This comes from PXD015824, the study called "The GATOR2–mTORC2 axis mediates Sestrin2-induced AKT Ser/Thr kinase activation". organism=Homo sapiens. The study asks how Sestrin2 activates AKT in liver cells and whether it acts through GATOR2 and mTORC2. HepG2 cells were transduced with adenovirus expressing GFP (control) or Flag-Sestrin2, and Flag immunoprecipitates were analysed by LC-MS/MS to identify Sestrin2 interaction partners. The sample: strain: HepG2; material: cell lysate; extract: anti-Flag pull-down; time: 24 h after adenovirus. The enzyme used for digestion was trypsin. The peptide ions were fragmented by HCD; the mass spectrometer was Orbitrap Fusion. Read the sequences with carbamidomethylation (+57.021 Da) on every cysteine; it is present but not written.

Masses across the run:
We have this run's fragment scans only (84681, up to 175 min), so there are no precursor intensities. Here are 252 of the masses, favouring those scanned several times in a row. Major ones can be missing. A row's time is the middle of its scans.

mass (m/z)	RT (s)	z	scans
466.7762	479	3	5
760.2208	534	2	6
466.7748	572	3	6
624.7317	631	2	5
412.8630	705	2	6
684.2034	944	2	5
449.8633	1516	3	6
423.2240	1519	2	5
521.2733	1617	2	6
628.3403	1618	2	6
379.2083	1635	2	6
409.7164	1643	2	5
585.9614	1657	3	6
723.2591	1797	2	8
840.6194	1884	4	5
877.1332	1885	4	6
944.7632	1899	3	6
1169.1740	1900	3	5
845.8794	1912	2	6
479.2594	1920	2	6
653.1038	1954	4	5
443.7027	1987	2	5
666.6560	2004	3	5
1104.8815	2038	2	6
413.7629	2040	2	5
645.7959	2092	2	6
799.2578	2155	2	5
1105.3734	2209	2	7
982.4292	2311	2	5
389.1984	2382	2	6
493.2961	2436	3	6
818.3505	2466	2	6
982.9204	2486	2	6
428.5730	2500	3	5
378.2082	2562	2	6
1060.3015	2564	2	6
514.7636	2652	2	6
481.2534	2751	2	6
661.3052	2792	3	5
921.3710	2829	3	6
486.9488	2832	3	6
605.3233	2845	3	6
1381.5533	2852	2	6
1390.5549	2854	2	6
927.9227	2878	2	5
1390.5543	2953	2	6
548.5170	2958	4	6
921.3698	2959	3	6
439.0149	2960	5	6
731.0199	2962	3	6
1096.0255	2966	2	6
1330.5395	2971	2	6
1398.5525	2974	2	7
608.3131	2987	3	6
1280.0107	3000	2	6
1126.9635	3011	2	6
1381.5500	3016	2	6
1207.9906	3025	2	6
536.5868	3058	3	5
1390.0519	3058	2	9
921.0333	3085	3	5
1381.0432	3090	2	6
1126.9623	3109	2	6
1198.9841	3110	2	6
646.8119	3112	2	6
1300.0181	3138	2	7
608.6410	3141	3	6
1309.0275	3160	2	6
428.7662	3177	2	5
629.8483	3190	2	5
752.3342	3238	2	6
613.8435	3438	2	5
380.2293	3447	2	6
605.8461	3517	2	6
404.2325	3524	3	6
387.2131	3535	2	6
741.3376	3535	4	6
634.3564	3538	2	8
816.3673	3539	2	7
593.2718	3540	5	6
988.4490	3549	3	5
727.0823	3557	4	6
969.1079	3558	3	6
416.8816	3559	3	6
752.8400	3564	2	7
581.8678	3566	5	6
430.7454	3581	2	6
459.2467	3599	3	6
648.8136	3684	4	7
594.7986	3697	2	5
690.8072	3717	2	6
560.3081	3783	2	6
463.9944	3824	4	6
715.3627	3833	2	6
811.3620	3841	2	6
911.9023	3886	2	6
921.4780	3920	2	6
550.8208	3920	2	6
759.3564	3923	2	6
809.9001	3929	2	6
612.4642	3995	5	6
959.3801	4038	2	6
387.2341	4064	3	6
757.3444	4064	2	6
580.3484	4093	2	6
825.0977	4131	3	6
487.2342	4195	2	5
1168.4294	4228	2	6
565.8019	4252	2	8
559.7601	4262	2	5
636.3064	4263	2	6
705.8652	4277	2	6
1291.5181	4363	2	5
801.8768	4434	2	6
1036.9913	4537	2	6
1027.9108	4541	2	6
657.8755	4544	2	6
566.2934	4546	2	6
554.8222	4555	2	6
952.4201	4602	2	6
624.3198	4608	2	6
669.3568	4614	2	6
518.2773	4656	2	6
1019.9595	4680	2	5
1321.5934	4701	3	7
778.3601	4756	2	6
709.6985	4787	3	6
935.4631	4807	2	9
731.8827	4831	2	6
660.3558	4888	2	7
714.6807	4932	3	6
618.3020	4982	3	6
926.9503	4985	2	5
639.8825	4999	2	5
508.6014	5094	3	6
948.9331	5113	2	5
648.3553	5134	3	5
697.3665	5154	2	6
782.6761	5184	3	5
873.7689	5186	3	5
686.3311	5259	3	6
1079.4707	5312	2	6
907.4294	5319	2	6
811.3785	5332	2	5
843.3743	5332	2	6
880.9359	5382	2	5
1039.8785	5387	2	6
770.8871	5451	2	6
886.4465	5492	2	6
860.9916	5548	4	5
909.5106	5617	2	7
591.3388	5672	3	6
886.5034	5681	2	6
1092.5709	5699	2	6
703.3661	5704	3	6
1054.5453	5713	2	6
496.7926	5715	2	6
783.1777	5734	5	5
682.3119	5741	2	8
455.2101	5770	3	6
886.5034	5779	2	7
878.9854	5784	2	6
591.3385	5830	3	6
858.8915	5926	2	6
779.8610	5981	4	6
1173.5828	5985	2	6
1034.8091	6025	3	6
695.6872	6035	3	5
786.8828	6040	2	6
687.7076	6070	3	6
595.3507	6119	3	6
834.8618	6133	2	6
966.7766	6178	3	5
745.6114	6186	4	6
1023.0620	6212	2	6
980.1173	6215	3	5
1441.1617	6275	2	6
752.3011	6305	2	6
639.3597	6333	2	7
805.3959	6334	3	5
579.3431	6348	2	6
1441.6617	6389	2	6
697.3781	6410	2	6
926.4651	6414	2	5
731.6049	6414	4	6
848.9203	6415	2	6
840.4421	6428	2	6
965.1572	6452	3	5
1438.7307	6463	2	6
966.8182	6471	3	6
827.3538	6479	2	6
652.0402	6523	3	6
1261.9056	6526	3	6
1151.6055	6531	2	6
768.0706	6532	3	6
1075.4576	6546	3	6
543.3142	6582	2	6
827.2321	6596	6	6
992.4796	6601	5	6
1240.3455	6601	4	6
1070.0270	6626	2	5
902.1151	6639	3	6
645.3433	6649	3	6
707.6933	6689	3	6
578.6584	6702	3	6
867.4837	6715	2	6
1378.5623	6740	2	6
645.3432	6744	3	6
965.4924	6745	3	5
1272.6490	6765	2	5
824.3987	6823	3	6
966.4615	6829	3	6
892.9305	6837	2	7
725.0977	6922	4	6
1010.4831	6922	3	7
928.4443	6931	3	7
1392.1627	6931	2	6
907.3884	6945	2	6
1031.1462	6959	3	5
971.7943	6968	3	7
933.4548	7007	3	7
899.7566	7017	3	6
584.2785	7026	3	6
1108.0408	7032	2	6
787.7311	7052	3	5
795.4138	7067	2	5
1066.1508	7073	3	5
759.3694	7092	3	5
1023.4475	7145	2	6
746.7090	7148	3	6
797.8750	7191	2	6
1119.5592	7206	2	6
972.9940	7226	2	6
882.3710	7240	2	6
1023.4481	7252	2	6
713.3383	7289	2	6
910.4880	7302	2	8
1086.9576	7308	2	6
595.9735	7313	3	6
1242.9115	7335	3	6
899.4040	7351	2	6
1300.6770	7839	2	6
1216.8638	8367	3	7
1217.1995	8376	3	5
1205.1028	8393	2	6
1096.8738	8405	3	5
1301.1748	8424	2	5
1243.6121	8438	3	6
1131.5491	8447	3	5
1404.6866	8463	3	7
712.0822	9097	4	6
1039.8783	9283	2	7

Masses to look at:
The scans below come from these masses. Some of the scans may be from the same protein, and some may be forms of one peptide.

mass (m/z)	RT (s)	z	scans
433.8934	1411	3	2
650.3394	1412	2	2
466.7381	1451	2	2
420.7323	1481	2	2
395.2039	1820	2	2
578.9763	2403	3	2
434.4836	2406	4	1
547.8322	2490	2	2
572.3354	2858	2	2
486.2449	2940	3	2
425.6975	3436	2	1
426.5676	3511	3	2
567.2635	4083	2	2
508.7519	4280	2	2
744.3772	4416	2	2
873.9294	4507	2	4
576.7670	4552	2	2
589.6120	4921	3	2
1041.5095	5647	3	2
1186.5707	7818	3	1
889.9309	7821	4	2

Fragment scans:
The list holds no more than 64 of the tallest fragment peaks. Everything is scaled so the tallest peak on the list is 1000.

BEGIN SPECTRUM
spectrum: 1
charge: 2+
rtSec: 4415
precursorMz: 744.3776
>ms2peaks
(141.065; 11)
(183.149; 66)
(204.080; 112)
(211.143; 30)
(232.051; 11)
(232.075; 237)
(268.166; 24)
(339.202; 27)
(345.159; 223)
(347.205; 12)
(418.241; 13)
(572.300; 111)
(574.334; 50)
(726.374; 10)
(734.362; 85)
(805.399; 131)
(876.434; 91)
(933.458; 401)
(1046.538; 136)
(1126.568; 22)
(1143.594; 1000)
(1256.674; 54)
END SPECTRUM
Sequence: CALPLGAACGVATAR
Certainty: 0.99
Protein: Insulin-like growth factor-binding protein 1 (IGFBP1, P08833)
Peaks accounted for: 183.149 [LP-CO internal]; 204.080 [a(2)]; 211.143 [LP internal]; 232.075 [b(2)]; 268.166 [PLG internal]; 339.202 [PLGA internal]; 345.159 [b(3)]; 347.205 [y(3)]; 418.241 [y(4)]; 572.300 [y(12)^2]; 574.334 [y(6)]; 734.362 [y(7)]; 805.399 [y(8)]; 876.434 [y(9)]; 933.458 [y(10)]; 1046.538 [y(11)]; 1126.568 [y(12)-NH3]; 1143.594 [y(12)]; 1256.674 [y(13)]

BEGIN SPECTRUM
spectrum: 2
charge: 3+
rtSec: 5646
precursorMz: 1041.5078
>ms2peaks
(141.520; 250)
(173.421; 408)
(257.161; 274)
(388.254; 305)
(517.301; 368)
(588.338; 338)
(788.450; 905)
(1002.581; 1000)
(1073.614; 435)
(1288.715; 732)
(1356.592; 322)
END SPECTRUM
Sequence: LPSSSTWGQQSNTTACQSQATLSLAEIQK
Certainty: 0.90
Protein: GRB10-interacting GYF protein 2 (GIGYF2, Q6Y7W6)
Peaks accounted for: 257.161 [y(2)-H2O]; 388.254 [y(3)]; 517.301 [y(4)]; 588.338 [y(5)]; 788.450 [y(7)]; 1002.581 [y(9)]; 1073.614 [y(10)]; 1288.715 [y(12)]; 1356.592 [b(13)-H2O]

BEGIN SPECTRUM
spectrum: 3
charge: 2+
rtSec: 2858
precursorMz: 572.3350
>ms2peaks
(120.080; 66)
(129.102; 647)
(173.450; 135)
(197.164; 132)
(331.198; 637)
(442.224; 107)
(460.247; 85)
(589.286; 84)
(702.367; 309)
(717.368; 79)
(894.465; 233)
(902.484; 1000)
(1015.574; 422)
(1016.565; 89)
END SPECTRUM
Sequence: KISILEEPSK
Certainty: 0.99
Protein: SPATS2-like protein (SPATS2L, Q9NUQ6)
Peaks accounted for: 129.102 [y(1)-H2O]; 331.198 [y(3)]; 442.224 [y(4)-H2O]; 460.247 [y(4)]; 589.286 [y(5)]; 702.367 [y(6)]; 902.484 [y(8)]; 1015.574 [y(9)]

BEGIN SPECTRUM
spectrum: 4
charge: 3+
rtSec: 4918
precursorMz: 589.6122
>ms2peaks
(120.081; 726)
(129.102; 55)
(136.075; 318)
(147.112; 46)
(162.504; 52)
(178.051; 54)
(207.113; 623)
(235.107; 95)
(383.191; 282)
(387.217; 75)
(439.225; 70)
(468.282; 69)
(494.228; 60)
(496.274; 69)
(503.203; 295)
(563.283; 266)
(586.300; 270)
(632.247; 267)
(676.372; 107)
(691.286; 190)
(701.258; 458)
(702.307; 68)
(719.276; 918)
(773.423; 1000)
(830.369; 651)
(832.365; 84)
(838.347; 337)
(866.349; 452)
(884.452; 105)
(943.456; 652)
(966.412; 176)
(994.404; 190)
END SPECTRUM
Sequence: RACDESFQPLGDIMK
Certainty: 0.99
Protein: GRB10-interacting GYF protein 2 (GIGYF2, Q6Y7W6)
Peaks accounted for: 120.081 [Imm-F]; 129.102 [y(1)-H2O]; 147.112 [y(1)]; 207.113 [SF-CO internal]; 235.107 [SF internal]; 383.191 [PLGD internal]; 387.217 [y(7)^2]; 496.274 [PLGDI internal]; 503.203 [b(4)]; 563.283 [y(5)]; 632.247 [b(5)]; 676.372 [y(6)]; 691.286 [a(6)]; 701.258 [b(6)-H2O]; 719.276 [b(6)]; 773.423 [y(7)]; 838.347 [a(7)]; 866.349 [b(7)]; 884.452 [y(8)-NH3]; 966.412 [a(8)]; 994.404 [b(8)]

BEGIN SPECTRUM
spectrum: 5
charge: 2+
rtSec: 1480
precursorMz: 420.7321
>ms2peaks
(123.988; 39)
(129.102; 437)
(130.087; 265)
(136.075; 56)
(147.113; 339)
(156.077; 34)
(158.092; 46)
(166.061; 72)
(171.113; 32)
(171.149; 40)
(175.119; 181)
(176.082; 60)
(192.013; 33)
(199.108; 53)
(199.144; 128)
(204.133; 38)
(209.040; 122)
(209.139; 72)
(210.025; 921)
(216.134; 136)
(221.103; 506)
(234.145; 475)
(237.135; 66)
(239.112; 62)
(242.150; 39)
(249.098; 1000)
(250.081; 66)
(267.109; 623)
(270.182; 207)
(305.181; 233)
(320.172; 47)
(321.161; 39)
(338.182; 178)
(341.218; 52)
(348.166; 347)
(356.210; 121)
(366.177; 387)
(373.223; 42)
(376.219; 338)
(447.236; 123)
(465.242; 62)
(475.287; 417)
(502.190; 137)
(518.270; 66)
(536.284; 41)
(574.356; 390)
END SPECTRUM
Sequence: EHVVAASK
Certainty: 0.99
Protein: Eukaryotic translation initiation factor 3 subunit C (EIF3C, Q99613) (or a close relative)
Peaks accounted for: 129.102 [y(1)-H2O]; 130.087 [y(1)-NH3]; 147.113 [y(1)]; 171.113 [VA internal]; 171.149 [VV-CO internal]; 199.144 [VV internal]; 209.139 [HV-CO internal]; 216.134 [y(2)-H2O]; 234.145 [y(2)]; 237.135 [HV internal]; 239.112 [a(2)]; 242.150 [VAA internal]; 249.098 [b(2)-H2O]; 267.109 [b(2)]; 270.182 [VVA internal]; 305.181 [y(3)]; 338.182 [a(3)]; 341.218 [VVAA internal]; 348.166 [b(3)-H2O]; 356.210 [y(7)^2]; 366.177 [b(3)]; 376.219 [y(4)]; 447.236 [b(4)-H2O]; 465.242 [b(4)]; 475.287 [y(5)]; 518.270 [b(5)-H2O]; 536.284 [b(5)]; 574.356 [y(6)]

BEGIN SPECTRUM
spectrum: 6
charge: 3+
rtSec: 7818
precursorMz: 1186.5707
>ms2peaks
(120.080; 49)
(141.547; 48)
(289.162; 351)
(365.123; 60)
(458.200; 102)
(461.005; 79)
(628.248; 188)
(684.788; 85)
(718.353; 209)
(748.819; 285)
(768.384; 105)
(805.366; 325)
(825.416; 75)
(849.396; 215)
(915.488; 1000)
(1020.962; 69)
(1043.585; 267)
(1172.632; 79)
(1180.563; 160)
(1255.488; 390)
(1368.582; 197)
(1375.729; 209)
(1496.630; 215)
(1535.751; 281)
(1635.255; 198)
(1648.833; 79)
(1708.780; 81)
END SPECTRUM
Sequence: RGEDLFMCMDIQLVEALCGFQKPISTLDNR via the M+1 peak
Certainty: 0.80
Protein: DnaJ homolog subfamily A member 1 (DNAJA1, P31689), if the peptide is right
Peaks accounted for: 120.080 [Imm-F]; 289.162 [y(2)]; 458.200 [b(4)]; 628.248 [b(10)^2]; 684.788 [b(11)^2]; 718.353 [b(6)]; 748.819 [b(12)^2]; 768.384 [y(13)^2]; 805.366 [b(13)^2]; 849.396 [b(7)]; 915.488 [y(8)]; 1043.585 [y(9)]; 1180.563 [prec-NH3^3]; 1255.488 [b(10)]; 1368.582 [b(11)]; 1375.729 [y(12)]; 1496.630 [b(12)]; 1535.751 [y(13)]; 1648.833 [y(14)]; 1708.780 [b(14)]

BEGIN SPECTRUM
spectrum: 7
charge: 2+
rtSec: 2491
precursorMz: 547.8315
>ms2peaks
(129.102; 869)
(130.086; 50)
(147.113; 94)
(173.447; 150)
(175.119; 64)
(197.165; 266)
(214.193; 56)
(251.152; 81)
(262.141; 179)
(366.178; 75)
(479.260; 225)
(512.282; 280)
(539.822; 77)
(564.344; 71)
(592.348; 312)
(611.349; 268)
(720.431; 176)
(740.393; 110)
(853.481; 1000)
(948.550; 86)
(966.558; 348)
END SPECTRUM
Sequence: KILEVHIDK
Certainty: 0.99
Protein: DnaJ homolog subfamily A member 1 (DNAJA1, P31689)
Peaks accounted for: 129.102 [y(1)-H2O]; 130.086 [y(1)-NH3]; 147.113 [y(1)]; 214.193 [a(2)]; 251.152 [HI internal]; 262.141 [y(2)]; 366.178 [EVH internal]; 479.260 [LEVH internal]; 512.282 [y(4)]; 611.349 [y(5)]; 720.431 [b(6)]; 740.393 [y(6)]; 853.481 [y(7)]; 948.550 [b(8)]; 966.558 [y(8)]

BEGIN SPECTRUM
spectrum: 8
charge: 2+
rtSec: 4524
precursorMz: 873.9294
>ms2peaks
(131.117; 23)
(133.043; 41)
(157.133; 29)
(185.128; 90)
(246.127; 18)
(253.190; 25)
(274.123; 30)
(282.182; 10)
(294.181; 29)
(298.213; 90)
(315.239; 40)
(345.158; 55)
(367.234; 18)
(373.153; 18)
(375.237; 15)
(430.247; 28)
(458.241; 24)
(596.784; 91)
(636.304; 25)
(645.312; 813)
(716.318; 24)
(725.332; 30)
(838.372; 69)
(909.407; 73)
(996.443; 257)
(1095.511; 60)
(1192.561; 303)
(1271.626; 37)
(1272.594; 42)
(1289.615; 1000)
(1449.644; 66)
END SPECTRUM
Sequence: LALCPPVSASCSEVTR
Certainty: 0.99
Protein: Insulin-like growth factor-binding protein 1 (IGFBP1, P08833)
Peaks accounted for: 133.043 [Imm-C(cam)]; 157.133 [a(2)]; 185.128 [b(2)]; 246.127 [LC-CO internal]; 274.123 [LC internal]; 294.181 [PPV internal]; 298.213 [b(3)]; 345.158 [ALC internal]; 375.237 [y(3)]; 430.247 [a(4)]; 458.241 [b(4)]; 596.784 [y(11)^2]; 636.304 [y(12)-H2O^2]; 645.312 [y(12)^2]; 716.318 [y(13)-H2O^2]; 725.332 [y(13)^2]; 838.372 [y(7)]; 909.407 [y(8)]; 996.443 [y(9)]; 1095.511 [y(10)]; 1192.561 [y(11)]; 1272.594 [y(12)-NH3]; 1289.615 [y(12)]; 1449.644 [y(13)]

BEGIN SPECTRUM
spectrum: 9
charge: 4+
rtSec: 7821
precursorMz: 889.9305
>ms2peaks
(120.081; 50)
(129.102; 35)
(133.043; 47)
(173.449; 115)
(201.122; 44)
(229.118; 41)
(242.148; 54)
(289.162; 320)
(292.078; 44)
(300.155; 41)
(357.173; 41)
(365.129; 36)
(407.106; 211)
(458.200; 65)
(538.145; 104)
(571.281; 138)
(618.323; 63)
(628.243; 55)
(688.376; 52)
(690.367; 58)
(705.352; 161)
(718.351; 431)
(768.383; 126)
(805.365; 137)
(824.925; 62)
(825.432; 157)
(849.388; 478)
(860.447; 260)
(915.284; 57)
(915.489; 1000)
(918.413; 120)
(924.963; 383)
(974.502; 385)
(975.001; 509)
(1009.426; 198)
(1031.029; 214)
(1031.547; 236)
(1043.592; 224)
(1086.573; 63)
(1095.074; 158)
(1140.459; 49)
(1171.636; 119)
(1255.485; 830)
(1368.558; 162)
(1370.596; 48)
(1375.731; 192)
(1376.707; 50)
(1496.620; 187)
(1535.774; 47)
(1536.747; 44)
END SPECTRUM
Sequence: RGEDLFMCMDIQLVEALCGFQKPISTLDNR
Certainty: 0.99
Protein: DnaJ homolog subfamily A member 1 (DNAJA1, P31689)
Peaks accounted for: 120.081 [Imm-F]; 133.043 [Imm-C(cam)]; 201.122 [IS internal]; 229.118 [DL internal]; 242.148 [IQ internal]; 289.162 [y(2)]; 292.078 [MC internal]; 300.155 [VEA internal]; 365.129 [CGF internal]; 407.106 [CMD internal]; 458.200 [b(4)]; 538.145 [MCMD internal]; 571.281 [b(5)]; 618.323 [y(5)]; 628.243 [b(10)^2]; 688.376 [y(12)^2]; 705.352 [y(6)]; 718.351 [b(6)]; 768.383 [y(13)^2]; 805.365 [b(13)^2]; 824.925 [y(14)^2]; 849.388 [b(7)]; 860.447 [y(15)^2]; 915.489 [y(8)]; 924.963 [y(16)^2]; 974.502 [y(17)^2]; 975.001 [y(17)^2 isotope]; 1009.426 [b(8)]; 1031.029 [y(18)^2]; 1043.592 [y(9)]; 1086.573 [y(19)-NH3^2]; 1095.074 [y(19)^2]; 1140.459 [b(9)]; 1171.636 [y(10)]; 1255.485 [b(10)]; 1368.558 [b(11)]; 1375.731 [y(12)]; 1496.620 [b(12)]; 1535.774 [y(13)]

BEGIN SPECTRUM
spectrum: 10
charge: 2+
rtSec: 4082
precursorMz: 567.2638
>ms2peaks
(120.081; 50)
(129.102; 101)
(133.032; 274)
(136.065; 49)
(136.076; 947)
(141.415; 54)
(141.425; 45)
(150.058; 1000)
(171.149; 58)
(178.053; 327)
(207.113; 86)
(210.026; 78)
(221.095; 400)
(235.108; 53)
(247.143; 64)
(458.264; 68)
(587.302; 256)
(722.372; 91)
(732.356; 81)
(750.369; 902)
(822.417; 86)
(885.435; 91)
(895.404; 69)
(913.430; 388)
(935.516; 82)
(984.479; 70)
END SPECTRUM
Sequence: KSEIEYYAM
Certainty: 0.99
Protein: Large ribosomal subunit protein eL30 (RPL30, P62888)
Peaks accounted for: 136.076 [Imm-Y]; 150.058 [y(1)]; 207.113 [YA-CO internal]; 221.095 [y(2)]; 235.108 [YA internal]; 458.264 [b(4)]; 587.302 [b(5)]; 722.372 [a(6)]; 732.356 [b(6)-H2O]; 750.369 [b(6)]; 885.435 [a(7)]; 913.430 [b(7)]

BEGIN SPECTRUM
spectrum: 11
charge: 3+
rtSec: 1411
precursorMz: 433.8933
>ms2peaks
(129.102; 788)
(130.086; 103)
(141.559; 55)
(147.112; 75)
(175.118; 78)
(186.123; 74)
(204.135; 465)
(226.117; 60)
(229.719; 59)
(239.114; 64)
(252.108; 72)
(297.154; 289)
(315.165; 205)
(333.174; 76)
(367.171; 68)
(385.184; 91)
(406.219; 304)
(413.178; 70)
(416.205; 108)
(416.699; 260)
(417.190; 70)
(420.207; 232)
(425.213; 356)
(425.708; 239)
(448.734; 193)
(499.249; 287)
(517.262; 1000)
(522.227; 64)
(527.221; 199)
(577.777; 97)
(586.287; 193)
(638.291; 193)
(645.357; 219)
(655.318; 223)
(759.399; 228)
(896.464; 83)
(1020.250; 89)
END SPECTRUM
Sequence: KSSTHNKPSEGK
Certainty: 0.99
Protein: SPATS2-like protein (SPATS2L, Q9NUQ6)
Peaks accounted for: 129.102 [y(1)-H2O]; 130.086 [y(1)-NH3]; 147.112 [y(1)]; 186.123 [y(2)-H2O]; 204.135 [y(2)]; 239.114 [TH internal]; 252.108 [HN internal]; 315.165 [y(3)-H2O]; 333.174 [y(3)]; 413.178 [SSTH internal]; 420.207 [y(4)]; 448.734 [y(8)^2]; 499.249 [y(9)^2]; 517.262 [y(5)]; 577.777 [y(11)-NH3^2]; 586.287 [y(11)^2]; 638.291 [b(6)-NH3]; 645.357 [y(6)]; 655.318 [b(6)]; 759.399 [y(7)]; 896.464 [y(8)]

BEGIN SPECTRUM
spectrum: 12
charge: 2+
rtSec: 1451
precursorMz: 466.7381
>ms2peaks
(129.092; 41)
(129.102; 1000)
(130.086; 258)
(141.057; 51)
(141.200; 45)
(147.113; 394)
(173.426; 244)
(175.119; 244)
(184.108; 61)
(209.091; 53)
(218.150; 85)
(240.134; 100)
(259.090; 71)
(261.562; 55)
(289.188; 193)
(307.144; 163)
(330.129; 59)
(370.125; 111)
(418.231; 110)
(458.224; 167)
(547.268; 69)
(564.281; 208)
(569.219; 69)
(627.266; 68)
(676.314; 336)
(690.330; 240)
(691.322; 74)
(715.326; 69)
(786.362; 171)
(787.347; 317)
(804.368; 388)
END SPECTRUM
Sequence: KQEEEAAK
Certainty: 0.99
Protein: GRB10-interacting GYF protein 2 (GIGYF2, Q6Y7W6)
Peaks accounted for: 129.102 [y(1)-H2O]; 130.086 [y(1)-NH3]; 147.113 [y(1)]; 218.150 [y(2)]; 240.134 [b(2)-NH3]; 259.090 [EE internal]; 289.188 [y(3)]; 330.129 [EEA internal]; 418.231 [y(4)]; 458.224 [prec-NH3^2]; 547.268 [y(5)]; 627.266 [b(5)-NH3]; 676.314 [y(6)]; 715.326 [b(6)]; 786.362 [b(7)]; 787.347 [y(7)-NH3]; 804.368 [y(7)]

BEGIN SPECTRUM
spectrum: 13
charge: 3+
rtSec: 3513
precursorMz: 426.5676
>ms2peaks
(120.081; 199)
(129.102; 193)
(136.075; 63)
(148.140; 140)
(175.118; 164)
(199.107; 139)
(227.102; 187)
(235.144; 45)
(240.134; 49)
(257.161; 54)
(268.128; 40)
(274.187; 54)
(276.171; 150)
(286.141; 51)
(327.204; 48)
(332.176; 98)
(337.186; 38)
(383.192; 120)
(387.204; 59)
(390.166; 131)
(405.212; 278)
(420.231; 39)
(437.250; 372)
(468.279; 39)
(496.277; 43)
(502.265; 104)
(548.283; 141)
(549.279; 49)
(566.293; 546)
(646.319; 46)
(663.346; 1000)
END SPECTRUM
Sequence: FKEPLPEYVR
Certainty: 0.99
Protein: RNA-binding protein NOB1 (NOB1, Q9ULX3)
Peaks accounted for: 120.081 [Imm-F]; 136.075 [Imm-Y]; 175.118 [y(1)]; 199.107 [EP-CO internal]; 227.102 [EP internal]; 257.161 [y(2)-NH3]; 274.187 [y(2)]; 276.171 [b(2)]; 332.176 [y(5)^2]; 387.204 [b(3)-H2O]; 390.166 [PEY internal]; 405.212 [b(3)]; 437.250 [y(3)]; 468.279 [KEPL internal]; 502.265 [b(4)]; 548.283 [y(4)-H2O]; 566.293 [y(4)]; 646.319 [y(5)-NH3]; 663.346 [y(5)]

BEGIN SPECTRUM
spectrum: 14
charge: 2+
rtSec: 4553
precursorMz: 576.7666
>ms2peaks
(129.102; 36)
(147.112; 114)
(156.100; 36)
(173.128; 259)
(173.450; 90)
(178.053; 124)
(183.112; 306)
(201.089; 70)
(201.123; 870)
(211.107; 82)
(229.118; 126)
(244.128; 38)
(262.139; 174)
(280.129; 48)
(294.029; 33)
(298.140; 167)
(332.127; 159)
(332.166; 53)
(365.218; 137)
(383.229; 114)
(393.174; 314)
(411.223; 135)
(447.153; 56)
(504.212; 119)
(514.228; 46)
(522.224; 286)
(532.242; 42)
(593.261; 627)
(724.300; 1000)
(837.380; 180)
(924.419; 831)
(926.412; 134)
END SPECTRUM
Sequence: EVSLMAEMDK
Certainty: 0.99
Protein: SPATS2-like protein (SPATS2L, Q9NUQ6)
Peaks accounted for: 129.102 [y(1)-H2O]; 147.112 [y(1)]; 201.123 [a(2)]; 211.107 [b(2)-H2O]; 229.118 [b(2)]; 244.128 [y(2)-H2O]; 262.139 [y(2)]; 298.140 [b(3)-H2O]; 332.127 [MAE internal]; 393.174 [y(3)]; 411.223 [b(4)-H2O]; 447.153 [AEMD internal]; 504.212 [y(4)-H2O]; 522.224 [y(4)]; 593.261 [y(5)]; 724.300 [y(6)]; 837.380 [y(7)]; 924.419 [y(8)]

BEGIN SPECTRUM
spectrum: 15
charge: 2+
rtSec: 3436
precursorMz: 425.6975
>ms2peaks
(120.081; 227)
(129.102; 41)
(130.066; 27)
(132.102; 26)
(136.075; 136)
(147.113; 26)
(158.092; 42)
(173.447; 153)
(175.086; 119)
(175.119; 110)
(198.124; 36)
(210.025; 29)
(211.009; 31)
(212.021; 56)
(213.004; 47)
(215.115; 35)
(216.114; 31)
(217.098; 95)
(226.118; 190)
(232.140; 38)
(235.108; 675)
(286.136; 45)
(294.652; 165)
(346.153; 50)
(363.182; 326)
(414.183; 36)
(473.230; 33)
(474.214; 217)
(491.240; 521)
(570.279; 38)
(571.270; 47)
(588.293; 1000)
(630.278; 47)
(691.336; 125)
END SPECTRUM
Sequence: DFPQMGR
Certainty: 0.99
Protein: Eukaryotic peptide chain release factor GTP-binding subunit ERF3A (GSPT1, P15170) (or a close relative)
Peaks accounted for: 120.081 [Imm-F]; 158.092 [y(1)-NH3]; 175.119 [y(1)]; 198.124 [PQ-CO internal]; 215.115 [y(2)-NH3]; 226.118 [PQ internal]; 232.140 [y(2)]; 235.108 [a(2)]; 286.136 [y(5)-NH3^2]; 294.652 [y(5)^2]; 346.153 [y(3)-NH3]; 363.182 [y(3)]; 414.183 [PQMG internal]; 473.230 [y(4)-H2O]; 474.214 [y(4)-NH3]; 491.240 [y(4)]; 571.270 [y(5)-NH3]; 588.293 [y(5)]

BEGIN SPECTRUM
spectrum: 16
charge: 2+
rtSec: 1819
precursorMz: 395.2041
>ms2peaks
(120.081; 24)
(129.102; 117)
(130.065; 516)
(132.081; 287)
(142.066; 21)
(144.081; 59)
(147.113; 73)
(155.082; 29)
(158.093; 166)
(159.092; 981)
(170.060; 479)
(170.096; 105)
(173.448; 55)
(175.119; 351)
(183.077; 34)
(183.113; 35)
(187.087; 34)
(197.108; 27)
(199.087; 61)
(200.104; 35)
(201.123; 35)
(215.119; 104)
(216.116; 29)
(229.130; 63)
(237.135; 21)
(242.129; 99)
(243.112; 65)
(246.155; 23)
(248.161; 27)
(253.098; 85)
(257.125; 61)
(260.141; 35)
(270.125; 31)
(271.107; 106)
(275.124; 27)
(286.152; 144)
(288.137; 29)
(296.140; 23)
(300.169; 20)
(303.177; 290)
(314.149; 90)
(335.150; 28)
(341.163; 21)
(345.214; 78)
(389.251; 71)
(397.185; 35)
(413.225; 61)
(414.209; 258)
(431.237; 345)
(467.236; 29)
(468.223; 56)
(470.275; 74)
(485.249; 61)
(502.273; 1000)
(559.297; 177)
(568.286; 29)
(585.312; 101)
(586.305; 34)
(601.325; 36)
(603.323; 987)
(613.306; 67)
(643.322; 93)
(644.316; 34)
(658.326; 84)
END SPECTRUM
Sequence: WTAQGAR
Certainty: 0.90
Peaks accounted for: 158.093 [y(1)-NH3]; 159.092 [Imm-W]; 175.119 [y(1)]; 200.104 [AQ internal]; 229.130 [y(2)-NH3]; 246.155 [y(2)]; 257.125 [AQG internal]; 260.141 [a(2)]; 270.125 [b(2)-H2O]; 286.152 [y(3)-NH3]; 288.137 [b(2)]; 303.177 [y(3)]; 341.163 [b(3)-H2O]; 413.225 [y(4)-H2O]; 414.209 [y(4)-NH3]; 431.237 [y(4)]; 485.249 [y(5)-NH3]; 502.273 [y(5)]; 585.312 [y(6)-H2O]; 603.323 [y(6)]

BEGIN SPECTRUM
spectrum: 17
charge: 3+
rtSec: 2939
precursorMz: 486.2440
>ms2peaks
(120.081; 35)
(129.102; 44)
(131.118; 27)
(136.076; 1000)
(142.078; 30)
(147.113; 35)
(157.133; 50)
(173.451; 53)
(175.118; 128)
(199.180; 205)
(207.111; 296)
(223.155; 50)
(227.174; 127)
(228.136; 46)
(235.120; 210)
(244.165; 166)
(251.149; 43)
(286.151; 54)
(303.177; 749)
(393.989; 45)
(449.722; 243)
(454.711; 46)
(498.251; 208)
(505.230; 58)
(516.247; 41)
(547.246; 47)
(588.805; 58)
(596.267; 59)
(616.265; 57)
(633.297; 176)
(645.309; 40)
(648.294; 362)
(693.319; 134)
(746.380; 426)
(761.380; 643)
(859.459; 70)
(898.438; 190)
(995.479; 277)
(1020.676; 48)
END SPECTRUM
Sequence: YAINPHLTEDQR
Certainty: 0.99
Protein: RNA-binding protein NOB1 (NOB1, Q9ULX3)
Peaks accounted for: 136.076 [Imm-Y]; 175.118 [y(1)]; 207.111 [a(2)]; 223.155 [HL-CO internal]; 228.136 [IN internal]; 235.120 [PH internal]; 251.149 [HL internal]; 286.151 [y(2)-NH3]; 303.177 [y(2)]; 449.722 [y(7)^2]; 498.251 [y(8)^2]; 547.246 [y(4)]; 633.297 [b(11)-NH3^2]; 648.294 [y(5)]; 693.319 [PHLTED internal]; 761.380 [y(6)]; 898.438 [y(7)]

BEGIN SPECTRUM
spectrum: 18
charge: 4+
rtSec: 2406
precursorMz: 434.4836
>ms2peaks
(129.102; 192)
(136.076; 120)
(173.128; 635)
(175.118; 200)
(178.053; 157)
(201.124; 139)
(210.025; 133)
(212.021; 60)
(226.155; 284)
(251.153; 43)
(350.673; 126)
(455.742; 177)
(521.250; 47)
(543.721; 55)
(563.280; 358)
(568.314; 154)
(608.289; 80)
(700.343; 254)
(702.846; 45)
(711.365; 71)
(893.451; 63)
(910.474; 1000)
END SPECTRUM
Sequence: LSLDGNPKPIHGTTER
Certainty: 0.90
Protein: SPATS2-like protein (SPATS2L, Q9NUQ6)
Peaks accounted for: 173.128 [a(2)]; 175.118 [y(1)]; 201.124 [b(2)]; 226.155 [PK internal]; 251.153 [IH internal]; 350.673 [y(6)^2]; 455.742 [y(8)^2]; 563.280 [y(5)]; 568.314 [y(10)^2]; 700.343 [y(6)]; 702.846 [y(13)-NH3^2]; 711.365 [y(13)^2]; 893.451 [y(8)-NH3]; 910.474 [y(8)]

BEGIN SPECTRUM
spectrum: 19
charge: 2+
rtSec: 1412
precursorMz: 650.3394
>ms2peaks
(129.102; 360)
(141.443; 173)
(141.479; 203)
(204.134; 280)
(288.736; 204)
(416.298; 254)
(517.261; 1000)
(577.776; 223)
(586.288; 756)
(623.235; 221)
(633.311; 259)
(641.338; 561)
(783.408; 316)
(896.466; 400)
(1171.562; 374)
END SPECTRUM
Same neutral mass as scan 11, at another charge and at about the same time. Recurring here: that scan's y(2), y(5), y(8) and y(11)^2.
Sequence: KSSTHNKPSEGK
Certainty: 0.90
Protein: SPATS2-like protein (SPATS2L, Q9NUQ6)
Peaks accounted for: 129.102 [y(1)-H2O]; 204.134 [y(2)]; 517.261 [y(5)]; 577.776 [y(11)-NH3^2]; 586.288 [y(11)^2]; 641.338 [prec-H2O^2]; 783.408 [b(7)]; 896.466 [y(8)]; 1171.562 [y(11)]

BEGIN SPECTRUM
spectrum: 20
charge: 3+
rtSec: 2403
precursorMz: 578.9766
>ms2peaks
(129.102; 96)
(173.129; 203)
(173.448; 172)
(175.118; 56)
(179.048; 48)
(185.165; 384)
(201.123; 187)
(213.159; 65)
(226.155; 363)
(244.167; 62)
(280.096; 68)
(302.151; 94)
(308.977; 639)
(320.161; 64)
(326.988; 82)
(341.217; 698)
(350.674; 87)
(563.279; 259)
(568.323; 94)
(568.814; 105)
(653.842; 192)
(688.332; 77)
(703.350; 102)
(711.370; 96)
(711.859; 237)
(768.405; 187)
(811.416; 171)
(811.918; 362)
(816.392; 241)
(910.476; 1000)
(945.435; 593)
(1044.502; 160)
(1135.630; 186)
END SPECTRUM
The same neutral mass as scan 18, in a different charge state and at about the same time. The peaks in common include that scan's b(2), y(1), y(5), y(6)^2, y(8), y(10)^2 and y(13)^2.
Sequence: LSLDGNPKPIHGTTER
Certainty: 0.99
Protein: SPATS2-like protein (SPATS2L, Q9NUQ6)
Peaks accounted for: 173.129 [a(2)]; 175.118 [y(1)]; 201.123 [b(2)]; 350.674 [y(6)^2]; 563.279 [y(5)]; 568.323 [y(10)^2]; 653.842 [y(12)^2]; 711.370 [y(13)^2]; 811.416 [y(15)^2]; 910.476 [y(8)]; 1135.630 [y(10)]

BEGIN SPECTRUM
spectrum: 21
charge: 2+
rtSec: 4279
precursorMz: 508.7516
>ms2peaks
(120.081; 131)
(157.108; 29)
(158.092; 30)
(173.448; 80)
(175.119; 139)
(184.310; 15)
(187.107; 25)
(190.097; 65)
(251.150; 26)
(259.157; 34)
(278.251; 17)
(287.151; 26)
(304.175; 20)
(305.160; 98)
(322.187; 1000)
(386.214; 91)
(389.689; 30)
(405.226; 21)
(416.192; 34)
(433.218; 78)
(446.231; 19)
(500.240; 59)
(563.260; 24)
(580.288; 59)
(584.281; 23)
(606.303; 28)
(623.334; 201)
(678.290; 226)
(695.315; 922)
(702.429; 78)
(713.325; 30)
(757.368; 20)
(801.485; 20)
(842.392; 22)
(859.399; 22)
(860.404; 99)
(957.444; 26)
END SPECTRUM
Sequence: RFEFDFR
Certainty: 0.99
Protein: GRB10-interacting GYF protein 2 (GIGYF2, Q6Y7W6)
Peaks accounted for: 120.081 [Imm-F]; 157.108 [y(1)-H2O]; 158.092 [y(1)-NH3]; 175.119 [y(1)]; 287.151 [b(2)-NH3]; 304.175 [b(2)]; 305.160 [y(2)-NH3]; 322.187 [y(2)]; 405.226 [a(3)]; 416.192 [b(3)-NH3]; 433.218 [b(3)]; 500.240 [prec-NH3^2]; 563.260 [b(4)-NH3]; 580.288 [b(4)]; 584.281 [y(4)]; 678.290 [b(5)-NH3]; 695.315 [b(5)]; 713.325 [y(5)]; 842.392 [b(6)]; 860.404 [y(6)]

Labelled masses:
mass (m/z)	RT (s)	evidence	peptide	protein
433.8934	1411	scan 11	KSSTHNKPSEGK	SPATS2L
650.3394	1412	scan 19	KSSTHNKPSEGK	SPATS2L
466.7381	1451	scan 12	KQEEEAAK	GIGYF2
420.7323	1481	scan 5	EHVVAASK	EIF3C (or a close relative)
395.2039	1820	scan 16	WTAQGAR	-
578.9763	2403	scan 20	LSLDGNPKPIHGTTER	SPATS2L
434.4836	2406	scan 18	LSLDGNPKPIHGTTER	SPATS2L
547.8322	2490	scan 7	KILEVHIDK	DNAJA1
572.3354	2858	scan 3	KISILEEPSK	SPATS2L
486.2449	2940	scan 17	YAINPHLTEDQR	NOB1
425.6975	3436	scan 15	DFPQMGR	GSPT1 (or a close relative)
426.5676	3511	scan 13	FKEPLPEYVR	NOB1
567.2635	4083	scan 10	KSEIEYYAM	RPL30
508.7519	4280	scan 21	RFEFDFR	GIGYF2
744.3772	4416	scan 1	CALPLGAACGVATAR	IGFBP1
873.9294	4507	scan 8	LALCPPVSASCSEVTR	IGFBP1
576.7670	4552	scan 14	EVSLMAEMDK	SPATS2L
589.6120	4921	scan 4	RACDESFQPLGDIMK	GIGYF2
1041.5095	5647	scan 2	LPSSSTWGQQSNTTACQSQATLSLAEIQK	GIGYF2
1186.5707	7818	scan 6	RGEDLFMCMDIQLVEALCGFQKPISTLDNR via the M+1 peak (uncertain)	DNAJA1, if the peptide is right
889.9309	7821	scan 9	RGEDLFMCMDIQLVEALCGFQKPISTLDNR	DNAJA1

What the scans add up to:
- Scans 1 and 8: 2 peptides of Insulin-like growth factor-binding protein 1 (IGFBP1, P08833). These scans cover residues 38-53 and 63-77 of its 259 residues.
- Scans 2, 4, 12 and 21: 4 peptides of GRB10-interacting GYF protein 2 (GIGYF2, Q6Y7W6). These scans cover residues 254-260, 571-585, 842-849 and 923-951 of its 1299 residues.
- Scans 3, 11, 14, 18, 19 and 20: 4 peptides of SPATS2-like protein (SPATS2L, Q9NUQ6). These scans cover residues 133-142, 158-173, 268-277 and 390-401 of its 558 residues.
- Scans 7 and 9: 2 peptides of DnaJ homolog subfamily A member 1 (DNAJA1, P31689). These scans cover residues 206-214 and 254-283 of its 397 residues. Scan 6 may belong here too.
- Scans 13 and 17: 2 peptides of RNA-binding protein NOB1 (NOB1, Q9ULX3). These scans cover residues 55-64 and 334-345 of its 412 residues.